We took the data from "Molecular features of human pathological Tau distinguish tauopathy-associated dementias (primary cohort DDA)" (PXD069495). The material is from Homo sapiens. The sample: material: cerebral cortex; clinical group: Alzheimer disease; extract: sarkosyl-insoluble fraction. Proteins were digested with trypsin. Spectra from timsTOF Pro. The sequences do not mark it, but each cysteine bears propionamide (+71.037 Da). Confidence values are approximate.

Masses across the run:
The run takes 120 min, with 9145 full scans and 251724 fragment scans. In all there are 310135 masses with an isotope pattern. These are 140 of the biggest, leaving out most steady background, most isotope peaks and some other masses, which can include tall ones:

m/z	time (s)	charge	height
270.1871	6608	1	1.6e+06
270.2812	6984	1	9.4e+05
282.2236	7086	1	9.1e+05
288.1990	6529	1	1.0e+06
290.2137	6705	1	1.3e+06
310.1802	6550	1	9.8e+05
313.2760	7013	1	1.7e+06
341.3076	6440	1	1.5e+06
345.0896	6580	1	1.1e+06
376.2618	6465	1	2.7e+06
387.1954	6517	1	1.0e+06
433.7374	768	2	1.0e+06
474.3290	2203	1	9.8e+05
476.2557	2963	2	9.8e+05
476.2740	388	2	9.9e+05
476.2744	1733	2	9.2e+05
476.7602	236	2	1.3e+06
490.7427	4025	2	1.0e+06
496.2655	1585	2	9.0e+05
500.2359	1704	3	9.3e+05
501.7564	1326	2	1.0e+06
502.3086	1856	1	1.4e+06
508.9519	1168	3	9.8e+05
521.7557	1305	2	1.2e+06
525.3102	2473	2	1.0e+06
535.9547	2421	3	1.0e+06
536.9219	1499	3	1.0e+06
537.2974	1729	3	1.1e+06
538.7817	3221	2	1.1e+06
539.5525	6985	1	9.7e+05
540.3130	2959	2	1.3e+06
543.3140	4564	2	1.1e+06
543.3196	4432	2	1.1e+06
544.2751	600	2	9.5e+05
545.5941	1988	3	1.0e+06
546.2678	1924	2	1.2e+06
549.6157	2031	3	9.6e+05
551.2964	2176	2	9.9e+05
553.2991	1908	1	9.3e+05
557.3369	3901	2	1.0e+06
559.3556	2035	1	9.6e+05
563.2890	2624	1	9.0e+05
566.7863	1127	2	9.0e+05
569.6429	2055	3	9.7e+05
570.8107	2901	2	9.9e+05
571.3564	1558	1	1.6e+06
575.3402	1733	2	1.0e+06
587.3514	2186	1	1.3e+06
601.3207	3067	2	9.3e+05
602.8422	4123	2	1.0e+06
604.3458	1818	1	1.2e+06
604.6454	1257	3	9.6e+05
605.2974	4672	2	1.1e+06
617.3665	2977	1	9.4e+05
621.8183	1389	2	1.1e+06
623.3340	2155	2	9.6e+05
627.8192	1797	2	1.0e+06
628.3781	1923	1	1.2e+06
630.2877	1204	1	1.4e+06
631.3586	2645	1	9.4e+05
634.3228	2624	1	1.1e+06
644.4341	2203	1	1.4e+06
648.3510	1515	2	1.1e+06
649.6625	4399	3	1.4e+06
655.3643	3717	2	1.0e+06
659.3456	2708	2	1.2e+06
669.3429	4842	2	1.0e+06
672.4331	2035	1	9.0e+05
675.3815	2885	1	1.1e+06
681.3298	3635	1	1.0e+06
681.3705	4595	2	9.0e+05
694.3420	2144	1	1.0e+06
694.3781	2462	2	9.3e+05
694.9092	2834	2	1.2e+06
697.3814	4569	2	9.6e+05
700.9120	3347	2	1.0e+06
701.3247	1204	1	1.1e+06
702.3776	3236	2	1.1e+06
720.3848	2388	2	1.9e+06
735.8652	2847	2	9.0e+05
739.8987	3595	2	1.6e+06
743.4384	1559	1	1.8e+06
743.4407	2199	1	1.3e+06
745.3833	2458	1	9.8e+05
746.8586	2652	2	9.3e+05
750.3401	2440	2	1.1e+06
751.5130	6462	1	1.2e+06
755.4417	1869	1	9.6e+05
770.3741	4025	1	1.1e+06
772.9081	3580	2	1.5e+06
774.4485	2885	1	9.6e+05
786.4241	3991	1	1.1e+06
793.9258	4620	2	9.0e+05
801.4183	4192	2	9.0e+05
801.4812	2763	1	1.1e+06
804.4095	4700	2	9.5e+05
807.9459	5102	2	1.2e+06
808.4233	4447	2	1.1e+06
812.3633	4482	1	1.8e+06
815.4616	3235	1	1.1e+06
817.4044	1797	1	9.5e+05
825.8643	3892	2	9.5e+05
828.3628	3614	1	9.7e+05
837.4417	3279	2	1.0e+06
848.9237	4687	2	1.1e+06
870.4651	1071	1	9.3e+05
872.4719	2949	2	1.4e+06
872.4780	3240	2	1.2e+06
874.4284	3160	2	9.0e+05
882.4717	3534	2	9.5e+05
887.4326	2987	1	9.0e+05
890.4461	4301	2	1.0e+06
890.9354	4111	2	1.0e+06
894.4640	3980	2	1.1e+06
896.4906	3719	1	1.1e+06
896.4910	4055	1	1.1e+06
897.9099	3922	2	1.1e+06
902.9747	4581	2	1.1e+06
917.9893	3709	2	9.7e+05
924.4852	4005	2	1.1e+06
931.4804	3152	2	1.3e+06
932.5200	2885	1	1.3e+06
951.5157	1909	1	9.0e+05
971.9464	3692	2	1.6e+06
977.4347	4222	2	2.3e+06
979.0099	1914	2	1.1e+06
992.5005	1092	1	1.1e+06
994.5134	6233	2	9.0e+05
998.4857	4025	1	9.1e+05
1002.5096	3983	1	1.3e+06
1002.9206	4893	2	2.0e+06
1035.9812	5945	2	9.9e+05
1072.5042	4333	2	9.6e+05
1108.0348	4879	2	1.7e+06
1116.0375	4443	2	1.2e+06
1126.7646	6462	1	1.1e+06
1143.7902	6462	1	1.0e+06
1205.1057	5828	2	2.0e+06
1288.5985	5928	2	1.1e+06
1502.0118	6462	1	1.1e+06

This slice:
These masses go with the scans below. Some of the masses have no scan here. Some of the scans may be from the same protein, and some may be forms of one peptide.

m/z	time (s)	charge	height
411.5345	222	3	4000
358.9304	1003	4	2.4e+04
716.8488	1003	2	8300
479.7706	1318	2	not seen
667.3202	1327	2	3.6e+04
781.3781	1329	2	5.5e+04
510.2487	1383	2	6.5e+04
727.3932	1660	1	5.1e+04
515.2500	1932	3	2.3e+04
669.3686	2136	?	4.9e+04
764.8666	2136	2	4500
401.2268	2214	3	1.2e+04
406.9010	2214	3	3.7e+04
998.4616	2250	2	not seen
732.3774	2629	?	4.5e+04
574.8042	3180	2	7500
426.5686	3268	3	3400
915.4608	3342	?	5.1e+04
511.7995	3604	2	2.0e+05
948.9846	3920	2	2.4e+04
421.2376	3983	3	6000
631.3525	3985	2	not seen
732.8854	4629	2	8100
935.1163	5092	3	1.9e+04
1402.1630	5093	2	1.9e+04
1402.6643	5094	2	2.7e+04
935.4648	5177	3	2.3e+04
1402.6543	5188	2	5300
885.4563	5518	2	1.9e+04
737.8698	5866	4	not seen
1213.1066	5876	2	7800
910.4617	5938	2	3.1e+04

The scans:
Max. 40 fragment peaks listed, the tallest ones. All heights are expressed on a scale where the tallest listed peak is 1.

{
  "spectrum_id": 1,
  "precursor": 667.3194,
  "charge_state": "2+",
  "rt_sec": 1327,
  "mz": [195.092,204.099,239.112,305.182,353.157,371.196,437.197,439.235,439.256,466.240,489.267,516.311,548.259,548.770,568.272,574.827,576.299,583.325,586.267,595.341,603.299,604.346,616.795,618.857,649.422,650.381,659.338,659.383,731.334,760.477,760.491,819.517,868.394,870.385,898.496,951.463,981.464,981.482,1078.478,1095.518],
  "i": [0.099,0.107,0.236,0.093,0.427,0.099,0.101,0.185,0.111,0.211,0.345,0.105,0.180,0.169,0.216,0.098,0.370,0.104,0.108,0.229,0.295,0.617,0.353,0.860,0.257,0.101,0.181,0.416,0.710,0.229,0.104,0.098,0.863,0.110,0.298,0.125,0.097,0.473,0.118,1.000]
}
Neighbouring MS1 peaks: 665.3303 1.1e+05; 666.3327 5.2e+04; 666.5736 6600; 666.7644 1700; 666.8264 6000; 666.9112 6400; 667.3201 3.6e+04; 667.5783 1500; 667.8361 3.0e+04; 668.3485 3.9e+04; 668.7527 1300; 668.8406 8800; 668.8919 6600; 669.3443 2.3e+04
Peptide call: THNIHYETYR [99%]
Peak labels:
* 239.112 = b2
* 353.157 = b3
* 439.235 = y3
* 466.240 = b4
* 548.259 = y8²⁺
* 568.272 = y4
* 586.267 = b5-NH3
* 603.299 = b5
* 616.795 = y9²⁺
* 731.334 = y5
* 868.394 = y6
* 981.482 = y7
* 1095.518 = y8

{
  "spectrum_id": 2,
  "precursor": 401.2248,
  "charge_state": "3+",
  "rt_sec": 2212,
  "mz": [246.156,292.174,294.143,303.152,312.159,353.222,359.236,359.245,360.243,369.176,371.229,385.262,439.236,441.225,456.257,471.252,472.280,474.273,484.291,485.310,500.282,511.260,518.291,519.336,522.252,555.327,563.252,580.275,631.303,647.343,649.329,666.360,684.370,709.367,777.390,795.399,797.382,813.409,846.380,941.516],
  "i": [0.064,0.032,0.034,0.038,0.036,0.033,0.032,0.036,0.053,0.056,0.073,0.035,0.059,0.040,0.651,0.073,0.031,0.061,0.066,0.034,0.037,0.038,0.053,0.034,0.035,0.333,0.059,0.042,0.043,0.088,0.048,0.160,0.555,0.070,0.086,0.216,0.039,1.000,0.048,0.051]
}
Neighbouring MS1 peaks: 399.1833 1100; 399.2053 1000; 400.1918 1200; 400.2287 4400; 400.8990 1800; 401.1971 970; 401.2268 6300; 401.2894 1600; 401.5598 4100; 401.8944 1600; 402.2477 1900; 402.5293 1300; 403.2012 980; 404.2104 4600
Peptide call: FLKEEVN[Ammonia-loss]IAR [75%]
Peak labels:
* 246.156 = y2
* 359.236 = y3
* 371.229 = int LKE
* 439.236 = y4-NH3
* 456.257 = y4
* 471.252 = y8²⁺
* 500.282 = b4-H2O
* 518.291 = b4
* 555.327 = y5
* 647.343 = b5
* 666.360 = y6-H2O
* 684.370 = y6
* 795.399 = y7-H2O
* 813.409 = y7
* 941.516 = y8

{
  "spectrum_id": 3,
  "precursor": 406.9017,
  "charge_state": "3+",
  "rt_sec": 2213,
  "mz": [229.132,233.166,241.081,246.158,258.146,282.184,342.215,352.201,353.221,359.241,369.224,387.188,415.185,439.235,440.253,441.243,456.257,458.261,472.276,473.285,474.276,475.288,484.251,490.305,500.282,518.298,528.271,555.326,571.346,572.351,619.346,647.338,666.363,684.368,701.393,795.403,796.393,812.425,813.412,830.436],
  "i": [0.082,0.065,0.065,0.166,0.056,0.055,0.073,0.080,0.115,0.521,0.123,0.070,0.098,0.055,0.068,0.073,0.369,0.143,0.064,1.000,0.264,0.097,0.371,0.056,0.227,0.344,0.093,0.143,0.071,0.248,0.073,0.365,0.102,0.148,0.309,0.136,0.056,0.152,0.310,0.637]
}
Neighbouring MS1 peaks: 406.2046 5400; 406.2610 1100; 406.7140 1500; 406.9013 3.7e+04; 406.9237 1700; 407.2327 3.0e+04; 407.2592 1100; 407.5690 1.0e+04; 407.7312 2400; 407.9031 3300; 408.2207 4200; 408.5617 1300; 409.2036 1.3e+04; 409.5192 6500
Peptide call: FLKEEVNIAR [99%]
Peak labels:
* 229.132 = y2-NH3
* 233.166 = a2
* 246.158 = y2
* 258.146 = int KE
* 342.215 = y3-NH3
* 359.241 = y3
* 387.188 = int KEE
* 456.257 = y4-NH3
* 473.285 = y4
* 490.305 = a4
* 500.282 = b4-H2O
* 518.298 = b4
* 555.326 = y5-NH3
* 572.351 = y5
* 619.346 = a5
* 647.338 = b5
* 684.368 = y6-NH3
* 701.393 = y6
* 812.425 = y7-H2O
* 813.412 = y7-NH3
* 830.436 = y7

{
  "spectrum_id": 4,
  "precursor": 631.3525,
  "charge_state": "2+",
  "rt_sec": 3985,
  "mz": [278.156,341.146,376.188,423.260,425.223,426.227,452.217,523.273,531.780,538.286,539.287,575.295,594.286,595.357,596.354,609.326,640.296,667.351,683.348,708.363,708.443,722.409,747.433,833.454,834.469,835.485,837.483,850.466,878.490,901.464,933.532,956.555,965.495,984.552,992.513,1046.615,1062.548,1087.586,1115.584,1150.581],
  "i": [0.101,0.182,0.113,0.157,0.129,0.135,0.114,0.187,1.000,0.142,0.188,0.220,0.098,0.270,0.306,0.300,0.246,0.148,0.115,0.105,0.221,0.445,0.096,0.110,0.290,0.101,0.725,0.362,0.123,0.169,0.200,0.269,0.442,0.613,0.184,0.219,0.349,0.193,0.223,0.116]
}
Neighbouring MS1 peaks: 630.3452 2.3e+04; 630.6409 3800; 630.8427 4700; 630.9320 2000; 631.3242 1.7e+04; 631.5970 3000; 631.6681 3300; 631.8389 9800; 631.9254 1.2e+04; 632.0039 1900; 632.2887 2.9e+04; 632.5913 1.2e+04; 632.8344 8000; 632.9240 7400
Peptide call: LRPLDIEFMK [50%] / LRPLDLEFMK [50%]
The sequence fits with Ile and with Leu.
Peak labels, taking the likeliest candidate:
* 278.156 = y2
* 425.223 = y3
* 595.357 = b5
* 667.351 = y5
* 708.443 = b6
* 837.483 = b7
* 956.555 = a8
* 984.552 = b8
* 992.513 = y8
* 1115.584 = b9

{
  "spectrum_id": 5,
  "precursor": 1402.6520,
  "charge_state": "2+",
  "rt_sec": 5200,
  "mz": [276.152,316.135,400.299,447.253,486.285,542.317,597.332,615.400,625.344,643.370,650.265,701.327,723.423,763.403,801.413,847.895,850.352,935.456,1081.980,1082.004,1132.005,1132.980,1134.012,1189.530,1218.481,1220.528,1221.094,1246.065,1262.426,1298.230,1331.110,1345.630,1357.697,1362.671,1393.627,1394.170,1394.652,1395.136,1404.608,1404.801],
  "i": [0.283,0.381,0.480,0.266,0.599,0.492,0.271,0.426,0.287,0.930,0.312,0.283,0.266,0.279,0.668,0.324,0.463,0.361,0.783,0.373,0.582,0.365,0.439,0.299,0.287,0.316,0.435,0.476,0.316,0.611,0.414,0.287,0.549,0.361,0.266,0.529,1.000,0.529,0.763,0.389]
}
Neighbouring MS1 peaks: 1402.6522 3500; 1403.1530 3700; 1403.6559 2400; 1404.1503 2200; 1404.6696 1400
Peptide call: LTVIDTPGFGDQINN[Deamidated]ENCWEPIEK [30%] / LTVIDTPGFGDQIN[Deamidated]NENCWEPIEK [15%] / LTVIDTPGFGDQINNEN[Deamidated]CWEPIEK [15%] / LTVIDTPGFGDQINNENCWEPIEK selected as M+1 [10%]
Peak labels, taking the likeliest candidate:
* 276.152 = y2
* 486.285 = y4
* 542.317 = b5
* 597.332 = y5-H2O
* 625.344 = b6-H2O
* 643.370 = b6
* 801.413 = y6
* 1132.005 = y19²⁺
* 1189.530 = y20²⁺
* 1246.065 = y21²⁺
* 1357.697 = b13
* 1393.627 = precursor-H2O²⁺
* 1394.170 = precursor-NH3²⁺

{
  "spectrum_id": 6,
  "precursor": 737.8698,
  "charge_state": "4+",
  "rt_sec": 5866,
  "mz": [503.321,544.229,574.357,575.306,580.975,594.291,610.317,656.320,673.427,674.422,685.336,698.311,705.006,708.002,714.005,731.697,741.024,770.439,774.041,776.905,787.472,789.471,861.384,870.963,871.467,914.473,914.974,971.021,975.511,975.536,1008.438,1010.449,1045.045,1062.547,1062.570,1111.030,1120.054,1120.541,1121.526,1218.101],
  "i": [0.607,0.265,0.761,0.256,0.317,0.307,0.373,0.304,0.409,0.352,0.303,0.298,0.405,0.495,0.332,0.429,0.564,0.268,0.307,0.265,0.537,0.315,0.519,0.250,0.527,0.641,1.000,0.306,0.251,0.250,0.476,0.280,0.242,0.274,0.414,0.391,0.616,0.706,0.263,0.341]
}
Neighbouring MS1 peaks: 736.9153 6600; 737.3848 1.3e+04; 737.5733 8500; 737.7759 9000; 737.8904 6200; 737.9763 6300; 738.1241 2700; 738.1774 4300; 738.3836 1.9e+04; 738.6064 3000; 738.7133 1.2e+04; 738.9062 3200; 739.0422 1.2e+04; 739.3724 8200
Peptide call: VHCCLYFISPTGHSLRPLDLEFMK [80%] / VHCCLYFIPATGHSLRPLDIEFM[Oxidation]K [5%]
The evidence is split between these peptides.
Peak labels, taking the likeliest candidate:
* 580.975 = y15³⁺
* 685.336 = b17³⁺
* 698.311 = b5
* 861.384 = b6
* 870.963 = y15²⁺
* 914.473 = y16²⁺
* 914.974 = y16²⁺ 13C
* 971.021 = y17²⁺
* 1008.438 = b7
* 1121.526 = b8
Another precursor seems to contribute: LGVHPLSCHGWVLGEHGDSSVPVWSGMNVAGVSLK, charge 5, m/z 737.37; its peaks: y5 503.321, y6 574.357, y7 673.427, y8 787.472, y10 975.536

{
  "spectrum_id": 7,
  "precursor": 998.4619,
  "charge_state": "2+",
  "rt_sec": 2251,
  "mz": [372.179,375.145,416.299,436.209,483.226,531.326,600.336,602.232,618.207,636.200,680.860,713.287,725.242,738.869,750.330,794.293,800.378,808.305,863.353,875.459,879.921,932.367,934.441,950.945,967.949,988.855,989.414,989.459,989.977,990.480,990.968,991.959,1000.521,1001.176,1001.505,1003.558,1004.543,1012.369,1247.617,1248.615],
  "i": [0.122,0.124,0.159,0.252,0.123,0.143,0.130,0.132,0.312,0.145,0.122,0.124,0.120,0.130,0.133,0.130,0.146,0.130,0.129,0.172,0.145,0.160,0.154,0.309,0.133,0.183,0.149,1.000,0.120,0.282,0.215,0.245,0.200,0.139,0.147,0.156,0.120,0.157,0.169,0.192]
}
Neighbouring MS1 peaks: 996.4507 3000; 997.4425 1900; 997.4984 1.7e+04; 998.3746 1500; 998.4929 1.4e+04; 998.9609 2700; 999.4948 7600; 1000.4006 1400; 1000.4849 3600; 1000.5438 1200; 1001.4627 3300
Peptide call: EFDEDLEDKTENDKIR [90%]
Peak labels:
* 416.299 = y3
* 531.326 = y4
* 618.207 = b5-H2O
* 680.860 = y11²⁺
* 875.459 = y7
* 989.459 = precursor-H2O²⁺
* 1003.558 = y8
* 1247.617 = y10
* 1248.615 = y10 13C

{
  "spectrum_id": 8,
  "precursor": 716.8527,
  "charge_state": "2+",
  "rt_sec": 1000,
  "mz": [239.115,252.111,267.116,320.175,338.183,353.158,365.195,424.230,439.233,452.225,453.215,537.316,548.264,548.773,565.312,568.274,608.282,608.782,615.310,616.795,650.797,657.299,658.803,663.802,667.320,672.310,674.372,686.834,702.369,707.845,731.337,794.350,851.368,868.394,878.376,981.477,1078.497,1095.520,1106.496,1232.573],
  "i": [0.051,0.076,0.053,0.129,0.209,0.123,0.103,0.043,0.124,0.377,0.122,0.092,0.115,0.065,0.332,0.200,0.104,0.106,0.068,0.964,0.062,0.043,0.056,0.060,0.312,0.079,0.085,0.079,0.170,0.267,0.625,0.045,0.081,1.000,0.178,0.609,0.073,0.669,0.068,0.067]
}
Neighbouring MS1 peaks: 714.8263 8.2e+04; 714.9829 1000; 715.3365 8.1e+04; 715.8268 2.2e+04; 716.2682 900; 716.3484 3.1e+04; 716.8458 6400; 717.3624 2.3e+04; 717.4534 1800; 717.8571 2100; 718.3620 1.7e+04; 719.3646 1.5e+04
Compared with scan 1, the neutral mass is about 99.07 Da heavier. Recurring here: that scan's y3, y4, y5, y6, y7 and y9²⁺. Shifted by that mass: scan 1's b2 to 338.183 (b3 here), b3 to 452.225 (b4 here), b4 to 565.312 (b5 here), b5 to 702.369 (b6 here).
Peptide call: VTHNIHYETYR [99%]
Peak labels:
* 239.115 = int TH
* 252.111 = int HN
* 320.175 = b3-H2O
* 338.183 = b3
* 353.158 = int THN
* 365.195 = int HNI
* 424.230 = a4
* 439.233 = y3
* 452.225 = b4
* 537.316 = a5
* 548.264 = b9²⁺
* 565.312 = b5
* 568.274 = y4
* 608.282 = y9-NH3²⁺
* 608.782 = y9-NH3²⁺ 13C
* 616.795 = y9²⁺
* 658.803 = y10-NH3²⁺
* 667.320 = y10²⁺
* 674.372 = a6
* 702.369 = b6
* 707.845 = precursor-H2O²⁺
* 731.337 = y5
* 851.368 = y6-NH3
* 868.394 = y6
* 981.477 = y7
* 1078.497 = b9-NH3
* 1095.520 = b9
* 1232.573 = y9

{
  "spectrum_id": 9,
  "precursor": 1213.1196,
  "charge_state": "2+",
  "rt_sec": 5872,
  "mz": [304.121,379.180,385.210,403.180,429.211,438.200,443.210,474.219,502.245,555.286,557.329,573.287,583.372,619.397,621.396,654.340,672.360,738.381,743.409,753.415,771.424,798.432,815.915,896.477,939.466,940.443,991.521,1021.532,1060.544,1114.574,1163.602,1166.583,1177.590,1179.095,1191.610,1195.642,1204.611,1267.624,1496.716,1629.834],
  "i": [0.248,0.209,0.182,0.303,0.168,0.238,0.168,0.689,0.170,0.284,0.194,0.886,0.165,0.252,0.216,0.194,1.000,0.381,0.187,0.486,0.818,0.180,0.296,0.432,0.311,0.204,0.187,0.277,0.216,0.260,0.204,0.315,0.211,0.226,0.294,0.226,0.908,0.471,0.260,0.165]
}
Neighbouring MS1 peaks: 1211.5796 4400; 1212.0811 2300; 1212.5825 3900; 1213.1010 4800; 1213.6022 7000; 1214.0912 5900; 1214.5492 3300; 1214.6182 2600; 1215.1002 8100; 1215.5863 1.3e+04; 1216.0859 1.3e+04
Peptide call: TPWGIIEVENLNHCEFALLR [60%]
Peak labels:
* 555.286 = b5
* 619.397 = y5
* 896.477 = b8
* 1204.611 = precursor-NH3²⁺

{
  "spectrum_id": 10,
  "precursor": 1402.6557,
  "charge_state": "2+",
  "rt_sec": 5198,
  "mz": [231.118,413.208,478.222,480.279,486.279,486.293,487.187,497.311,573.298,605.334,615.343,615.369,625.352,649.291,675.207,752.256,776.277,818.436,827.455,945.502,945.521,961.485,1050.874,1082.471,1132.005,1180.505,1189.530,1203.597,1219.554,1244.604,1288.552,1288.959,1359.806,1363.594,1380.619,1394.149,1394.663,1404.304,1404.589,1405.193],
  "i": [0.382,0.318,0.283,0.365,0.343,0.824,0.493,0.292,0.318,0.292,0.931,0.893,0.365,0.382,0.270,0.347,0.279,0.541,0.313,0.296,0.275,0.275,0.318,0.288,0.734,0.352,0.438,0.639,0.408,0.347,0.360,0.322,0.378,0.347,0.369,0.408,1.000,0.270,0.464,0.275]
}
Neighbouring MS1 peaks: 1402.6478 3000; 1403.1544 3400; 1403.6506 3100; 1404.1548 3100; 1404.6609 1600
Peptide call: LTVIDTPGFGDQINN[Deamidated]ENCWEPIEK [15%] / LTVIDTPGFGDQINNEN[Deamidated]CWEPIEK [15%] / LTVIDTPGFGDQIN[Deamidated]NENCWEPIEK [10%]
The fragments leave the site open.
Peak labels, taking the likeliest candidate:
* 486.293 = y4
* 615.343 = y5
* 625.352 = b6-H2O
* 1132.005 = y19²⁺
* 1180.505 = y20-H2O²⁺
* 1189.530 = y20²⁺
* 1244.604 = b12
* 1394.149 = precursor-NH3²⁺

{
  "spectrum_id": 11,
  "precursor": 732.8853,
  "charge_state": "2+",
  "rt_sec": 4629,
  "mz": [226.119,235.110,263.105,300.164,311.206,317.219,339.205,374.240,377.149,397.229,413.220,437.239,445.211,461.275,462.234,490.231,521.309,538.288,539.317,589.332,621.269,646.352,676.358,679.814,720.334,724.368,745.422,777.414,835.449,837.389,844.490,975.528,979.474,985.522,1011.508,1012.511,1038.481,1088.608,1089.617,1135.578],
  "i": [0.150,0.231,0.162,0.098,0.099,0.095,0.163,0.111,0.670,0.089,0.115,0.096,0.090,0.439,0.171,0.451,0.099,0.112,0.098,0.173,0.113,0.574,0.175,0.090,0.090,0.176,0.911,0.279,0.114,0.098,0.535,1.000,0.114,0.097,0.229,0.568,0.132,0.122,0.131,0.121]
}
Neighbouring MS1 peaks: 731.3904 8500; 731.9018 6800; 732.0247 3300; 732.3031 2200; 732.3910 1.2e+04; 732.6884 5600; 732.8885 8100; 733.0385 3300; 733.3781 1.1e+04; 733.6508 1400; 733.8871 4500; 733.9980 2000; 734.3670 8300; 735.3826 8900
Peptide call: DFNIMVVGQSGLGK [99%]
Peak labels:
* 235.110 = a2
* 263.105 = b2
* 317.219 = y3
* 374.240 = y4
* 377.149 = b3
* 461.275 = y5
* 462.234 = a4
* 490.231 = b4
* 589.332 = y6
* 621.269 = b5
* 646.352 = y7
* 720.334 = b6
* 724.368 = precursor-NH3²⁺
* 745.422 = y8
* 844.490 = y9
* 975.528 = y10
* 1088.608 = y11
* 1089.617 = y11 13C

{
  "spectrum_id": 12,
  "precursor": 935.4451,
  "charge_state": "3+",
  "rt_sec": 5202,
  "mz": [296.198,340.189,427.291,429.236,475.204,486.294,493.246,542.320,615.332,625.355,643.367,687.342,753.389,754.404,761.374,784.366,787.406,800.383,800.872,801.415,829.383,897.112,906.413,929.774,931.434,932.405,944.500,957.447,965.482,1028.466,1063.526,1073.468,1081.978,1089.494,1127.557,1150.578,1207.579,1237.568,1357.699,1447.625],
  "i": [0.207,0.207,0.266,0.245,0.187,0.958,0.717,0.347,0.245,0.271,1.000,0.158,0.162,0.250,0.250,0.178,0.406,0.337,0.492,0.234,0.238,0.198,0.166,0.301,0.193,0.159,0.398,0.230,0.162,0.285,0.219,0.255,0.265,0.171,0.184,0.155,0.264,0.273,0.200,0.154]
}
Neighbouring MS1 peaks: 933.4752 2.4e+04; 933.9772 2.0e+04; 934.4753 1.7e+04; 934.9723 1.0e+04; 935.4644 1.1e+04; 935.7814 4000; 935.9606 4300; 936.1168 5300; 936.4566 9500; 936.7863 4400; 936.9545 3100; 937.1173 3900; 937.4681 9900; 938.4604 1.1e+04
Peptide call: LTVIDTPGFGDQINN[Deamidated]ENCWEPIEK [45%] / LTVIDTPGFGDQIN[Deamidated]NENCWEPIEK [40%]
The fragments leave the site open.
Peak labels, taking the likeliest candidate:
* 296.198 = b3-H2O
* 340.189 = int EPI
* 427.291 = b4
* 429.236 = int TVID
* 486.294 = y4
* 542.320 = b5
* 615.332 = y5
* 625.355 = b6-H2O
* 643.367 = b6
* 801.415 = y6
* 929.774 = precursor-NH3³⁺
* 944.500 = b9
* 957.447 = y7-H2O
* 1089.494 = y8
* 1357.699 = b13
* 1447.625 = y11

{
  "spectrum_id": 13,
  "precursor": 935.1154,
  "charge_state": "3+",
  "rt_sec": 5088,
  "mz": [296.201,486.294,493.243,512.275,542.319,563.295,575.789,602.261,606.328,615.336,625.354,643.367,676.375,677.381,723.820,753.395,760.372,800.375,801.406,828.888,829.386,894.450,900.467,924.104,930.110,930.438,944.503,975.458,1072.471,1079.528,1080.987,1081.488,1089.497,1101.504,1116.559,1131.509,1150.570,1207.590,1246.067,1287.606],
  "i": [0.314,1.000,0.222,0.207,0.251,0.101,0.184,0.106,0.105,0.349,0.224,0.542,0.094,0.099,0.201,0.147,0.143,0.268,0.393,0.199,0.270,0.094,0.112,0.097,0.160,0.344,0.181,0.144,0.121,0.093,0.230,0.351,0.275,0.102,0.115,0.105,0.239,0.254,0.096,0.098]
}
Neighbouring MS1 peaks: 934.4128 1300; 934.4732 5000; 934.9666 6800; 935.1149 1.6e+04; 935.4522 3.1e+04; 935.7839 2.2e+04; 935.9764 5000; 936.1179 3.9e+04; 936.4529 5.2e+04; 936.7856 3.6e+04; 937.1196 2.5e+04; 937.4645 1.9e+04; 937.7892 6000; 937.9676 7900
Peptide call: LTVIDTPGFGDQINNENCWEPIEK [90%]
Peak labels:
* 296.201 = b3-H2O
* 486.294 = y4
* 542.319 = b5
* 602.261 = int PGFGDQ
* 615.336 = y5
* 625.354 = b6-H2O
* 643.367 = b6
* 723.820 = y11²⁺
* 801.406 = y6
* 944.503 = b9
* 975.458 = y7
* 1072.471 = y8-NH3
* 1080.987 = y18²⁺
* 1081.488 = y18²⁺ 13C
* 1089.497 = y8
* 1116.559 = b11
* 1131.509 = y19²⁺
Another precursor seems to contribute: HTGPGILSMANAGPNTNGSQFFICTAK, charge 3, m/z 935.78; its peaks: y4 493.243, b6 563.295, y5 606.328, b7 676.375, y6 753.395, b9 894.450, y7 900.467, b11 1079.528, b12 1150.570, b13 1207.590

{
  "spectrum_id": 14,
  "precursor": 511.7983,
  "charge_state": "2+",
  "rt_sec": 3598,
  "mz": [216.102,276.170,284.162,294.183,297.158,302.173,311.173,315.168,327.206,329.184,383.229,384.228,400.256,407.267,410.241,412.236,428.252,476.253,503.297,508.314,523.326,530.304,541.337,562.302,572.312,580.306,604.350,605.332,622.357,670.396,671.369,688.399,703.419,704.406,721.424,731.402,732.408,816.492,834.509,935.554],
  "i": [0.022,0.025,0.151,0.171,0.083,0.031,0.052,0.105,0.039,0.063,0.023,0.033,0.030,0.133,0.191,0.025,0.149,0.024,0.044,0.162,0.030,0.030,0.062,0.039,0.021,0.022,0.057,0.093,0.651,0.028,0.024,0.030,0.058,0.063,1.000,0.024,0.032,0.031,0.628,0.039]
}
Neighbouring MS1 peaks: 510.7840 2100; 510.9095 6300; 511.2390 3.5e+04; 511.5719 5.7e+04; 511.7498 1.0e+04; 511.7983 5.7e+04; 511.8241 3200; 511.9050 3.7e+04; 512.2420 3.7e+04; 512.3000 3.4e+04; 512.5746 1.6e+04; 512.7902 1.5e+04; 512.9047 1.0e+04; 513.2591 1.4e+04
Peptide call: STLVNTLFK [99%]
Peak labels:
* 276.170 = y2-H2O
* 284.162 = b3-H2O
* 294.183 = y2
* 297.158 = int VNT-H2O
* 302.173 = b3
* 311.173 = int NTL-H2O
* 315.168 = int VNT
* 327.206 = int LVN
* 329.184 = int NTL
* 383.229 = b4-H2O
* 407.267 = y3
* 428.252 = int TLVN
* 476.253 = int NTLF
* 508.314 = y4
* 604.350 = y5-H2O
* 605.332 = y5-NH3
* 622.357 = y5
* 703.419 = y6-H2O
* 704.406 = y6-NH3
* 721.424 = y6
* 816.492 = y7-H2O
* 834.509 = y7
* 935.554 = y8

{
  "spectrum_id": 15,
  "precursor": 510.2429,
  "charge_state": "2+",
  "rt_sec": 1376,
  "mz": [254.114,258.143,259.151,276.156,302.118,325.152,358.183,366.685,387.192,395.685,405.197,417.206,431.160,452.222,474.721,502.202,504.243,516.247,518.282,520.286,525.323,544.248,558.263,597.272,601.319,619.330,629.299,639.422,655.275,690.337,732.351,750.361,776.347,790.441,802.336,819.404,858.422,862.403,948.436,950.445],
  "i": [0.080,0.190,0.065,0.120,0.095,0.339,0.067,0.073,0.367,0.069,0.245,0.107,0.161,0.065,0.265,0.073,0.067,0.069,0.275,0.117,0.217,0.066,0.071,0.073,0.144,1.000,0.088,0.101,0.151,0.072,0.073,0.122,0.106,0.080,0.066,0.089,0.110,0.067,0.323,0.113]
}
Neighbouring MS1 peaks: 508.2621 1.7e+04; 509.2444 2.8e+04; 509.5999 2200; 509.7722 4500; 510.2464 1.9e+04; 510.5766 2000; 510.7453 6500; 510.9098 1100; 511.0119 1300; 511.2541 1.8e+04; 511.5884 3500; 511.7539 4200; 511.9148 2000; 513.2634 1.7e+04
Peptide call: ADT[Dehydrated]MTLEEK [60%] / AD[Dehydrated]TMTLEEK [15%] / ADTMT[Dehydrated]LEEK [10%]
The fragments leave the site open.
Peak labels, taking the likeliest candidate:
* 258.143 = y2-H2O
* 276.156 = y2
* 366.685 = y6-H2O²⁺
* 387.192 = y3-H2O
* 405.197 = y3
* 417.206 = y7²⁺
* 431.160 = int DT[Dehydrated]MT
* 474.721 = y8²⁺
* 502.202 = b5
* 518.282 = y4
* 597.272 = b6-H2O
* 601.319 = y5-H2O
* 619.330 = y5
* 732.351 = y6-H2O
* 750.361 = y6
* 948.436 = y8

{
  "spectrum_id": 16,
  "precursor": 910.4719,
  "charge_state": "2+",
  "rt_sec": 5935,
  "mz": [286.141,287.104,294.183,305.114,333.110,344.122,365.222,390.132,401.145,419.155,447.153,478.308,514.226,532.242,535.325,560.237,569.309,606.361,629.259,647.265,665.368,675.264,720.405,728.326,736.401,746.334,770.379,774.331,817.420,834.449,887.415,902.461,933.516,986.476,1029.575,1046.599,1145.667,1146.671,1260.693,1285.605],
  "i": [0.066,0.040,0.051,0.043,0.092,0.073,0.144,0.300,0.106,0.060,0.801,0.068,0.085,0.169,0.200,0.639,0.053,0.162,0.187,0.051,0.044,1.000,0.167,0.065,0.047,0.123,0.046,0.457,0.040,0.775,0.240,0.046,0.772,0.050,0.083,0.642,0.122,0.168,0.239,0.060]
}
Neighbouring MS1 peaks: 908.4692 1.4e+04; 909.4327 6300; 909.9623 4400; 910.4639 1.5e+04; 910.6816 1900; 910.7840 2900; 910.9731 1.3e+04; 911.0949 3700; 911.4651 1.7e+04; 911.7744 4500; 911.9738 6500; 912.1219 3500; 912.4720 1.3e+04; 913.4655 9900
Peptide call: GTSTSQDPIVSTEKSAVL [40%]
Peak labels:
* 774.331 = b8
* 817.420 = y8-NH3
* 834.449 = y8
* 887.415 = b9
* 933.516 = y9
* 986.476 = b10
* 1029.575 = y10-NH3
* 1046.599 = y10
* 1285.605 = b13-H2O

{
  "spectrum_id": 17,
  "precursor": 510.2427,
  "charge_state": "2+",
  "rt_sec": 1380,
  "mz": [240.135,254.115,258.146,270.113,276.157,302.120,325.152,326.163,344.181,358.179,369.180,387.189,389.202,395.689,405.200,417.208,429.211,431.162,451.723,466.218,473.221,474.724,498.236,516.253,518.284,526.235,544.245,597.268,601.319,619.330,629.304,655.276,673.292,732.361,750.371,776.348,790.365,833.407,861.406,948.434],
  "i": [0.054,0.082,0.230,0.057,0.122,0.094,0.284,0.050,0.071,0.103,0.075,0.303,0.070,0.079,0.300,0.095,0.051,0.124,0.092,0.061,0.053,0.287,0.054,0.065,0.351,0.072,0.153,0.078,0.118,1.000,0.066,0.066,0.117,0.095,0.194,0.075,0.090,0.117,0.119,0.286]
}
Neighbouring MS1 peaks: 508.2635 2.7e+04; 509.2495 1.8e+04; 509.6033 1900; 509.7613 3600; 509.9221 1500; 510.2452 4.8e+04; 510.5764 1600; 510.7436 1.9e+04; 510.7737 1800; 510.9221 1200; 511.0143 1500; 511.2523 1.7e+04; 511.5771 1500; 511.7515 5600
Peptide call: ADT[Dehydrated]MTLEEK [85%]
Peak labels:
* 258.146 = y2-H2O
* 270.113 = b3
* 276.157 = y2
* 344.181 = int TLE
* 387.189 = y3-H2O
* 405.200 = y3
* 417.208 = y7²⁺
* 431.162 = int DT[Dehydrated]MT
* 474.724 = y8²⁺
* 518.284 = y4
* 597.268 = b6-H2O
* 601.319 = y5-H2O
* 619.330 = y5
* 732.361 = y6-H2O
* 750.371 = y6
* 833.407 = y7
* 948.434 = y8

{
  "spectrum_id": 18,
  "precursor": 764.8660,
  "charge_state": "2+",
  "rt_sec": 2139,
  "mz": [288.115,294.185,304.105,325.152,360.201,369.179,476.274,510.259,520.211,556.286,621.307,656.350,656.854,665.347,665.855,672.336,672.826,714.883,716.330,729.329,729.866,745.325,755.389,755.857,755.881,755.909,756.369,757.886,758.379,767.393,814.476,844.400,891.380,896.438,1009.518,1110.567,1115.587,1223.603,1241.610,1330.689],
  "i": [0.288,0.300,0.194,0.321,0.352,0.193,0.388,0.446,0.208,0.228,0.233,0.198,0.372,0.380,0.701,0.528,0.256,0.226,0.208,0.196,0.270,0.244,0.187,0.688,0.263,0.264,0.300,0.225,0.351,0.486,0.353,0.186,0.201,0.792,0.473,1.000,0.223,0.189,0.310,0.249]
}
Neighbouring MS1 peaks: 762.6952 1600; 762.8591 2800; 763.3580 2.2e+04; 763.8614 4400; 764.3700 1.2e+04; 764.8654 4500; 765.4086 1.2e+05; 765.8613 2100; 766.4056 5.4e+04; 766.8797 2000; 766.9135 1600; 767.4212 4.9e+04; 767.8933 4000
Peptide call: ADTMTLEEKSEFK [99%]
Peak labels:
* 288.115 = b3
* 294.185 = y2
* 510.259 = y4
* 520.211 = b5
* 621.307 = y10²⁺
* 755.857 = precursor-H2O²⁺
* 767.393 = y6
* 891.380 = b8
* 896.438 = y7
* 1009.518 = y8
* 1110.567 = y9
* 1223.603 = y10-H2O
* 1241.610 = y10

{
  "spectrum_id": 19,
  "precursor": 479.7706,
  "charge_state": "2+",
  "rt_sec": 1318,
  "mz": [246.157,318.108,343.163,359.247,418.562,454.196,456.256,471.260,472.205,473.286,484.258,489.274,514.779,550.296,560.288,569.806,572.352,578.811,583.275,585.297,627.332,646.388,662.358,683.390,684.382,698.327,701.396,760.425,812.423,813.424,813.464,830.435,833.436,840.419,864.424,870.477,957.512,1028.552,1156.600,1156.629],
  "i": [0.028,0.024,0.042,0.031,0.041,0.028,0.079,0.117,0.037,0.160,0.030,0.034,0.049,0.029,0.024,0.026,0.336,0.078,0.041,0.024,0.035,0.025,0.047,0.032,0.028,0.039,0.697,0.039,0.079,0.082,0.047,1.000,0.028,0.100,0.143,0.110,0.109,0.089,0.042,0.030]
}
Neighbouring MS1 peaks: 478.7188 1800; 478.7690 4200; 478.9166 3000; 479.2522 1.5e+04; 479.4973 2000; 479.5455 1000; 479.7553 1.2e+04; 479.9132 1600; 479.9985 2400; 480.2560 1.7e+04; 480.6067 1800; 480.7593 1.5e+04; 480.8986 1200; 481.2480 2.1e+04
Compared with scan 3, this peptide measures about 260.16 Da lighter. Shared peaks include scan 3's y2, y3, y4, y5, y6 and y7.
Peptide call: KEEVNIAR [99%]
Peak labels:
* 246.157 = y2
* 343.163 = int EVN
* 359.247 = y3
* 456.256 = y4-NH3
* 471.260 = precursor-NH3²⁺
* 472.205 = int EEVN
* 473.286 = y4
* 572.352 = y5
* 583.275 = b5-NH3
* 683.390 = y6-H2O
* 701.396 = y6
* 812.423 = y7-H2O
* 813.424 = y7-NH3
* 830.435 = y7

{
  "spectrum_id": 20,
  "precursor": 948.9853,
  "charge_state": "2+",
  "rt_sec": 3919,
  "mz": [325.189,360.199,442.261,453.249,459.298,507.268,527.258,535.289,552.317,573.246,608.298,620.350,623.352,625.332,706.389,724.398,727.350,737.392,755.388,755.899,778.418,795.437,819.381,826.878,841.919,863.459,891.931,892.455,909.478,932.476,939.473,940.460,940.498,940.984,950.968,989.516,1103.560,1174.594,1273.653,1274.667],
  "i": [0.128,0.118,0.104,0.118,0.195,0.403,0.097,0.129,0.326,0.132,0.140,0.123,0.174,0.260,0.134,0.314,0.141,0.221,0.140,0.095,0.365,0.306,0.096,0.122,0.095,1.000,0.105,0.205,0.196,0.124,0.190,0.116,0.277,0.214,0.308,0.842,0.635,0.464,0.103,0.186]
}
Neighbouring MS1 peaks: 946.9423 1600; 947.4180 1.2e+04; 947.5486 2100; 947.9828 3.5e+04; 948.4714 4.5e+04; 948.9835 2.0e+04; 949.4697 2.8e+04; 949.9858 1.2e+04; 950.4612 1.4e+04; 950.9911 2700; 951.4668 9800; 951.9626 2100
Peptide call: NQGCDRIIFTGLFANR selected as M+1 [50%] / LHSSVSIHSQ[Deamidated]PSGHTPPK [5%]
The evidence is split between these peptides.
Peak labels, taking the likeliest candidate:
* 360.199 = y3
* 507.268 = y4
* 620.350 = y5
* 778.418 = y7
* 939.473 = precursor-H2O²⁺

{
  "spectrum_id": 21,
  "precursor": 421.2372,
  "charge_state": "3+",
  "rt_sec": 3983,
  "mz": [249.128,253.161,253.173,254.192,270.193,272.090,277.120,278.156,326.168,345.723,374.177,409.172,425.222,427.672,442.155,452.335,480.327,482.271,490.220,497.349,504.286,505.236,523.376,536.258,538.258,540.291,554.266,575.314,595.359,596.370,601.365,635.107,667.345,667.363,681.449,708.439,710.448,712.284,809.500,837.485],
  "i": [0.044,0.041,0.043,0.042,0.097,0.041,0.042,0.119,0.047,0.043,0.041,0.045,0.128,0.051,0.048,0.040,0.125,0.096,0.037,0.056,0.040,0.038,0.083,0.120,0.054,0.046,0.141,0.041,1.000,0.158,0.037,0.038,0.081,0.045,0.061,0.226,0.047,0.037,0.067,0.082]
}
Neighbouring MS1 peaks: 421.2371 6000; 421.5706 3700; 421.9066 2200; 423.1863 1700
Peptide call: LRPLDIEFMK [50%] / LRPLDLEFMK [50%]
The sequence fits with Ile and with Leu.
Peak labels, taking the likeliest candidate:
* 253.161 = b2-NH3
* 270.193 = b2
* 277.120 = int EF
* 278.156 = y2
* 345.723 = b6-H2O²⁺
* 425.222 = y3
* 452.335 = a4
* 480.327 = b4
* 482.271 = int RPLD
* 536.258 = y4-H2O
* 554.266 = y4
* 595.359 = b5
* 667.345 = y5
* 708.439 = b6
* 837.485 = b7

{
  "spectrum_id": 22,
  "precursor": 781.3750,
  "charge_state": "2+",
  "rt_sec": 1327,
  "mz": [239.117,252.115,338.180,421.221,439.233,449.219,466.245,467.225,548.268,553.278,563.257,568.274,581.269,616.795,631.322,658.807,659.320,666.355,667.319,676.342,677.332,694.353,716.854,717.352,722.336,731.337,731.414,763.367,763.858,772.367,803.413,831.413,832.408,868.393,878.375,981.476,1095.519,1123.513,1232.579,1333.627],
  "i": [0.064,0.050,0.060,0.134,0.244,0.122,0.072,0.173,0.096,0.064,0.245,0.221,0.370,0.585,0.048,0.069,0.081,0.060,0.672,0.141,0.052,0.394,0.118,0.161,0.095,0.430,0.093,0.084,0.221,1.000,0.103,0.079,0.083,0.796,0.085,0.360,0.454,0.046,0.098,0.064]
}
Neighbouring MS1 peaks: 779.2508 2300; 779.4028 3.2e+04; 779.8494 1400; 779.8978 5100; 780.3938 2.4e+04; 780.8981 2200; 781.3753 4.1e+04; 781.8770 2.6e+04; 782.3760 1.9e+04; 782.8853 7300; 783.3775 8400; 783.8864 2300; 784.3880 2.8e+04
Against scan 8, the neutral mass is about 129.04 Da heavier. Shared peaks include scan 8's y3, y4, y5, y6, y7, y9, y9²⁺ and y10²⁺. Moved by the same mass: scan 8's b3 to 467.225 (b4 here), b4 to 581.269 (b5 here), b5 to 694.353 (b6 here), b6 to 831.413 (b7 here).
Peptide call: EVTHNIHYETYR [99%]
Peak labels:
* 239.117 = int TH
* 338.180 = y2
* 421.221 = y3-H2O
* 439.233 = y3
* 449.219 = b4-H2O
* 466.245 = int THNI
* 467.225 = b4
* 548.268 = y8²⁺
* 563.257 = b5-H2O
* 568.274 = y4
* 581.269 = b5
* 616.795 = y9²⁺
* 658.807 = y10-NH3²⁺
* 666.355 = a6
* 667.319 = y10²⁺
* 676.342 = b6-H2O
* 677.332 = b6-NH3
* 694.353 = b6
* 716.854 = y11²⁺
* 717.352 = y11²⁺ 13C
* 731.337 = y5
* 772.367 = precursor-H2O²⁺
* 803.413 = a7
* 831.413 = b7
* 868.393 = y6
* 981.476 = y7
* 1095.519 = y8
* 1123.513 = b9
* 1232.579 = y9
* 1333.627 = y10

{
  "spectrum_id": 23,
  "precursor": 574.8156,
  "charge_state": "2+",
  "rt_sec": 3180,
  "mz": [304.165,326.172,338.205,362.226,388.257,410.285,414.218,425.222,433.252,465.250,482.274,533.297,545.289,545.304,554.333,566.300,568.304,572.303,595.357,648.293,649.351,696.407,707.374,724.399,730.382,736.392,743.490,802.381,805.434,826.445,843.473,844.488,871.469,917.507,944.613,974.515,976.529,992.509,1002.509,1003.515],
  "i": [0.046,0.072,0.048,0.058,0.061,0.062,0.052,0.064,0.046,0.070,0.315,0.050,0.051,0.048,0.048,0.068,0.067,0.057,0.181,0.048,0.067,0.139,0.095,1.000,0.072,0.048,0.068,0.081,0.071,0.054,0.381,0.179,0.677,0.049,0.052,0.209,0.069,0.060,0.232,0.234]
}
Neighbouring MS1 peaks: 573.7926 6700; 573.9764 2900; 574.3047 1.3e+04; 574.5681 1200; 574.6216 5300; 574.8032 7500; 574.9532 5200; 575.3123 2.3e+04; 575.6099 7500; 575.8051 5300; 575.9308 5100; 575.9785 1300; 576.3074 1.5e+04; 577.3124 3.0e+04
Peptide call: RPLDIEFMK [50%] / RPLDLEFMK [50%]
The sequence fits with Ile and with Leu.
Peak labels, taking the likeliest candidate:
* 326.172 = int PLD
* 425.222 = y3
* 465.250 = b4-NH3
* 482.274 = b4
* 566.300 = precursor-NH3²⁺
* 595.357 = b5
* 696.407 = a6
* 707.374 = b6-NH3
* 724.399 = b6
* 843.473 = a7
* 871.469 = b7
* 974.515 = a8
* 992.509 = y8
* 1002.509 = b8
* 1003.515 = b8 13C

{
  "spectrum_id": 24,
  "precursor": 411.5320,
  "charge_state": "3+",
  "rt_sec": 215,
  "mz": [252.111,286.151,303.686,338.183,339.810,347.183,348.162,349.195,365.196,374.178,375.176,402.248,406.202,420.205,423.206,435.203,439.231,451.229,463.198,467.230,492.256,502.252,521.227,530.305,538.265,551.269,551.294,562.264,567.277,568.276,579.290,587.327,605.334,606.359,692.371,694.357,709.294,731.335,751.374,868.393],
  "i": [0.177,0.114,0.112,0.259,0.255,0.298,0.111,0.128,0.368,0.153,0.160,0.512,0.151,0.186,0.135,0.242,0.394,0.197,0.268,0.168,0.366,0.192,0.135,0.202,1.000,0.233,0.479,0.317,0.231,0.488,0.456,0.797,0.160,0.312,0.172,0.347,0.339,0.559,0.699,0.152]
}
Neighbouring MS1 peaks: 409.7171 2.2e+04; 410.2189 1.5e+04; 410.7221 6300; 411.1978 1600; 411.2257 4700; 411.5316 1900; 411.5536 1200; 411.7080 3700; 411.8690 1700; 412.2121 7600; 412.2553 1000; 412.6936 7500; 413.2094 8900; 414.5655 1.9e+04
Against scan 1, the neutral mass is about 101.05 Da lighter. Shared peaks include scan 1's y3, y4, y5 and y6. Shifted by that mass: that scan's b3 to 252.111 (b2 here), b4 to 365.196 (b3 here), b5 to 502.252 (b4 here).
Peptide call: HNIHYETYR [99%]
Peak labels:
* 252.111 = b2
* 338.183 = y2
* 347.183 = b3-H2O
* 348.162 = b3-NH3
* 365.196 = b3
* 439.231 = y3
* 502.252 = b4
* 521.227 = b8-NH3²⁺
* 568.276 = y4
* 731.335 = y5
* 868.393 = y6

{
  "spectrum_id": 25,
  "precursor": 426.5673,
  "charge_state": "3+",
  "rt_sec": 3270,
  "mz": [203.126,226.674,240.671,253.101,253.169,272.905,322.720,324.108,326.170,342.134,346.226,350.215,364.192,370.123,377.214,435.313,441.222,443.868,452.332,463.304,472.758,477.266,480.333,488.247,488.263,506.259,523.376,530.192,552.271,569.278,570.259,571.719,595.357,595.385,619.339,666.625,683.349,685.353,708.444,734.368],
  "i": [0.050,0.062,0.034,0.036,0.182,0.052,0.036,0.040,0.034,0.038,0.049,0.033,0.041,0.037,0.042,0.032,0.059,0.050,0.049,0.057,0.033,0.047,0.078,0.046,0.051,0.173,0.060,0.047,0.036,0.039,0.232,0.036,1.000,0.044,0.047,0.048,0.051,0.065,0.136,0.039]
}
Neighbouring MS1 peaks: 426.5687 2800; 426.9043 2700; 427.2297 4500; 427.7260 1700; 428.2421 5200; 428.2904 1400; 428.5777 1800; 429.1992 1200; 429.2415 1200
Peptide call: LRPLDIEFM[Oxidation]K [35%] / LRPLDLEFM[Oxidation]K [35%]
The sequence fits with Ile and with Leu.
Peak labels, taking the likeliest candidate:
* 240.671 = b4²⁺
* 253.169 = b2-NH3
* 350.215 = b3-NH3
* 441.222 = y3
* 463.304 = b4-NH3
* 480.333 = b4
* 570.259 = y4
* 595.357 = b5
* 683.349 = y5
* 708.444 = b6

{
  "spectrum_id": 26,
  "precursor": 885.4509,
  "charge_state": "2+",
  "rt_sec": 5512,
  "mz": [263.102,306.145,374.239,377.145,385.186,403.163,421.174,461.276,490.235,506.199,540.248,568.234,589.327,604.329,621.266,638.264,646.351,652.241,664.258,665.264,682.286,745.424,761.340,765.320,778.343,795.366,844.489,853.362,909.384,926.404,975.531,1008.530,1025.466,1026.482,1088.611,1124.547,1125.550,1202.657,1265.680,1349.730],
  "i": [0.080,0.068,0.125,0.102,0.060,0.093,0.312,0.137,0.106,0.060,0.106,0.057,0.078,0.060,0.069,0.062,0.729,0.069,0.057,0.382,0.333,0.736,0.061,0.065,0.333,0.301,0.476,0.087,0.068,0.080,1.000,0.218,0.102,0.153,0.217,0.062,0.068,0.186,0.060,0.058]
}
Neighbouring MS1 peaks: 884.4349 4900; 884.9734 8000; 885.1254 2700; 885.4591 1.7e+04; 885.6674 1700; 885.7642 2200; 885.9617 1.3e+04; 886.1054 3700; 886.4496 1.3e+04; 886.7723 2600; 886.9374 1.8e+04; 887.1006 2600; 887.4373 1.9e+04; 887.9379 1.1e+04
Relative to scan 11, the neutral mass is about 305.13 Da heavier. Recurring here: that scan's y4, y5, y6, y7, y8, y9, y10 and y11. Shifted by that mass: that scan's b2 to 568.234 (b5 here), b3 to 682.286 (b6 here), b4 to 795.366 (b7 here), b5 to 926.404 (b8 here), b6 to 1025.466 (b9 here).
Peptide call: TGFDFNIMVVGQSGLGK [99%]
Peak labels:
* 263.102 = int FD
* 306.145 = b3
* 374.239 = y4
* 377.145 = int DFN
* 403.163 = b4-H2O
* 421.174 = b4
* 461.276 = y5
* 540.248 = a5
* 568.234 = b5
* 589.327 = y6
* 646.351 = y7
* 665.264 = b6-NH3
* 682.286 = b6
* 745.424 = y8
* 778.343 = b7-NH3
* 795.366 = b7
* 844.489 = y9
* 909.384 = b8-NH3
* 926.404 = b8
* 975.531 = y10
* 1025.466 = b9
* 1088.611 = y11
* 1124.547 = b10
* 1125.550 = b10 13C
* 1202.657 = y12
* 1349.730 = y13

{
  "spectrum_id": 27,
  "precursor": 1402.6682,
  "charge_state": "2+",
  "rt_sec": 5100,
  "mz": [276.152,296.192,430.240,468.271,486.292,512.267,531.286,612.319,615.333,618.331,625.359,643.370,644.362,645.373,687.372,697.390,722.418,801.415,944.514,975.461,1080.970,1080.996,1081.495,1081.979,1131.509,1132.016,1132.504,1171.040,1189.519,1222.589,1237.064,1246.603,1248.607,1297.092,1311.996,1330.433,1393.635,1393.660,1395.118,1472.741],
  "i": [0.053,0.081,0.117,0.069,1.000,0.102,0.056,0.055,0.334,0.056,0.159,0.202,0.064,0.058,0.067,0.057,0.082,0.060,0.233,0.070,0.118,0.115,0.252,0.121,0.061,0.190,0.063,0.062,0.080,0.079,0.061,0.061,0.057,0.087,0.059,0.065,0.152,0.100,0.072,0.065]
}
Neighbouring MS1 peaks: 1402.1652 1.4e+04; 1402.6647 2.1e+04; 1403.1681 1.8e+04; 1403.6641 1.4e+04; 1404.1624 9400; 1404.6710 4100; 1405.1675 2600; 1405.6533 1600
Peptide call: LTVIDTPGFGDQINNENCWEPIEK selected as M+1 [35%] / LTVIDTPGFGDQINNEN[Deamidated]CWEPIEK [20%] / LTVIDTPGFGDQIN[Deamidated]NENCWEPIEK [15%] / LTVIDTPGFGDQINN[Deamidated]ENCWEPIEK [15%]
Peak labels, taking the likeliest candidate:
* 276.152 = y2
* 296.192 = b3-H2O
* 486.292 = y4
* 615.333 = y5
* 625.359 = b6-H2O
* 643.370 = b6
* 722.418 = b7-H2O
* 801.415 = y6
* 944.514 = b9
* 975.461 = y7
* 1080.996 = y18²⁺
* 1081.495 = y18²⁺ 13C
* 1131.509 = y19²⁺
* 1132.016 = y19²⁺ 13C
* 1237.064 = y21-NH3²⁺
* 1393.660 = precursor-NH3²⁺

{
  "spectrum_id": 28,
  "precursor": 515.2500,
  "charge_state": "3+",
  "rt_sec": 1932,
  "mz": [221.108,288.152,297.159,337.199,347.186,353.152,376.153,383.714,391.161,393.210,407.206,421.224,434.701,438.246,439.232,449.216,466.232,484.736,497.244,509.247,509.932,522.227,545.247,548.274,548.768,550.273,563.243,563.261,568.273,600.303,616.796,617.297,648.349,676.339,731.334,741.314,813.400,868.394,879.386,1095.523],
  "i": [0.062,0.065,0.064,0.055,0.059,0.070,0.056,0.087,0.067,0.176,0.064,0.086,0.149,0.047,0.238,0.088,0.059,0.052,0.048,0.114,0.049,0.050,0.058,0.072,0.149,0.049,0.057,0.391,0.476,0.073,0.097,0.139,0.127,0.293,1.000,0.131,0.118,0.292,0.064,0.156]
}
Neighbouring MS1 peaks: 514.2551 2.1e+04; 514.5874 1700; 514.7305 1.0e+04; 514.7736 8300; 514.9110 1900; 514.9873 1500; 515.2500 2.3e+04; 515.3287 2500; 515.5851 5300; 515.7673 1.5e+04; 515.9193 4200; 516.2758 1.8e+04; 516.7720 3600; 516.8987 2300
Compared with scan 22, this peptide measures about 18.01 Da lighter. The peaks in common include that scan's y3, y4, y5, y6, y8, y8²⁺ and y9²⁺. Moved by the same mass: that scan's b4 to 449.216, b5 to 563.261, b6 to 676.339, b7 to 813.400.
Peptide call: [Glu->pyro-Glu]-EVTHNIHYETYR [75%]
Peak labels:
* 407.206 = b7²⁺
* 421.224 = y3-H2O
* 434.701 = y6²⁺
* 439.232 = y3
* 449.216 = b4
* 509.247 = precursor-H2O³⁺
* 545.247 = b5-H2O
* 548.274 = y8²⁺
* 563.261 = b5
* 568.273 = y4
* 616.796 = y9²⁺
* 617.297 = y9²⁺ 13C
* 648.349 = a6
* 676.339 = b6
* 731.334 = y5
* 813.400 = b7
* 868.394 = y6
* 1095.523 = y8

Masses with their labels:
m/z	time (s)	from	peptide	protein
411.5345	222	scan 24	HNIHYETYR	SEPTIN3
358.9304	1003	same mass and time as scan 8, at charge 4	VTHNIHYETYR	SEPTIN3
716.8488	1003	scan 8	VTHNIHYETYR	SEPTIN3
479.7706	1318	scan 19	KEEVNIAR	SEPTIN3
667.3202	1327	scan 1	THNIHYETYR	SEPTIN3
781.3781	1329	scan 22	EVTHNIHYETYR	SEPTIN3
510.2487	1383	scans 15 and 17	ADT[Dehydrated]MTLEEK	SEPTIN3
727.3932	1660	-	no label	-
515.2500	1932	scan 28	[Glu->pyro-Glu]-EVTHNIHYETYR (uncertain)	SEPTIN3, if the peptide is right
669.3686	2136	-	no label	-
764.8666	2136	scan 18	ADTMTLEEKSEFK	SEPTIN3
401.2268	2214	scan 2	FLKEEVN[Ammonia-loss]IAR (uncertain)	SEPTIN3, if the peptide is right
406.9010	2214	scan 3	FLKEEVNIAR	SEPTIN3
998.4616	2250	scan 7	EFDEDLEDKTENDKIR	SEPTIN3
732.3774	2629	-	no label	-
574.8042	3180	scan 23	RPLDIEFMK (I or L uncertain)	SEPTIN3 (or a close relative)
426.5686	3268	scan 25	LRPLDIEFM[Oxidation]K (only a guess)	SEPTIN3 (or a close relative), if the peptide is right
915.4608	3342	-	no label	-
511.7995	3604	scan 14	STLVNTLFK	SEPTIN3
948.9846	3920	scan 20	NQGCDRIIFTGLFANR selected as M+1 (only a guess)	-
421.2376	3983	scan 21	LRPLDIEFMK (I or L uncertain)	SEPTIN3 (or a close relative)
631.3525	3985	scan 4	LRPLDIEFMK (I or L uncertain)	SEPTIN3 (or a close relative)
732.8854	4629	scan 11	DFNIMVVGQSGLGK	SEPTIN3
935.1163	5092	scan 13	LTVIDTPGFGDQINNENCWEPIEK	SEPTIN3
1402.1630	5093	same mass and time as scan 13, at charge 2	LTVIDTPGFGDQINNENCWEPIEK	SEPTIN3
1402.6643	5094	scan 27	LTVIDTPGFGDQINNENCWEPIEK selected as M+1 (modification uncertain)	SEPTIN3
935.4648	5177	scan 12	LTVIDTPGFGDQINN[Deamidated]ENCWEPIEK (site uncertain)	SEPTIN3
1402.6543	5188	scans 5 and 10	LTVIDTPGFGDQINN[Deamidated]ENCWEPIEK (only a guess)	SEPTIN3, if the peptide is right
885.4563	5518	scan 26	TGFDFNIMVVGQSGLGK	SEPTIN3
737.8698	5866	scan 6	VHCCLYFISPTGHSLRPLDLEFMK (uncertain)	SEPTIN3, if the peptide is right
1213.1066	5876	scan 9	TPWGIIEVENLNHCEFALLR (uncertain)	SEPTIN3, if the peptide is right
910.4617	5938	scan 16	GTSTSQDPIVSTEKSAVL (only a guess)	MUC16, if the peptide is right

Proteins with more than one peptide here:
- Scans 1, 3, 4, 7, 8, 11, 12, 13, 14, 15, 17, 18, 19, 21, 22, 23, 24, 26 and 27: 15 peptides of Neuronal-specific septin-3 (SEPTIN3, Q9UH03). These scans cover residues 58-83, 121-144, 153-162, 185-194, 209-221, 240-255 and 314-325 of its 358 residues. 2 of the peptides could also come from a close relative. Scans 2, 5, 6, 9, 10, 25 and 28 may belong here too.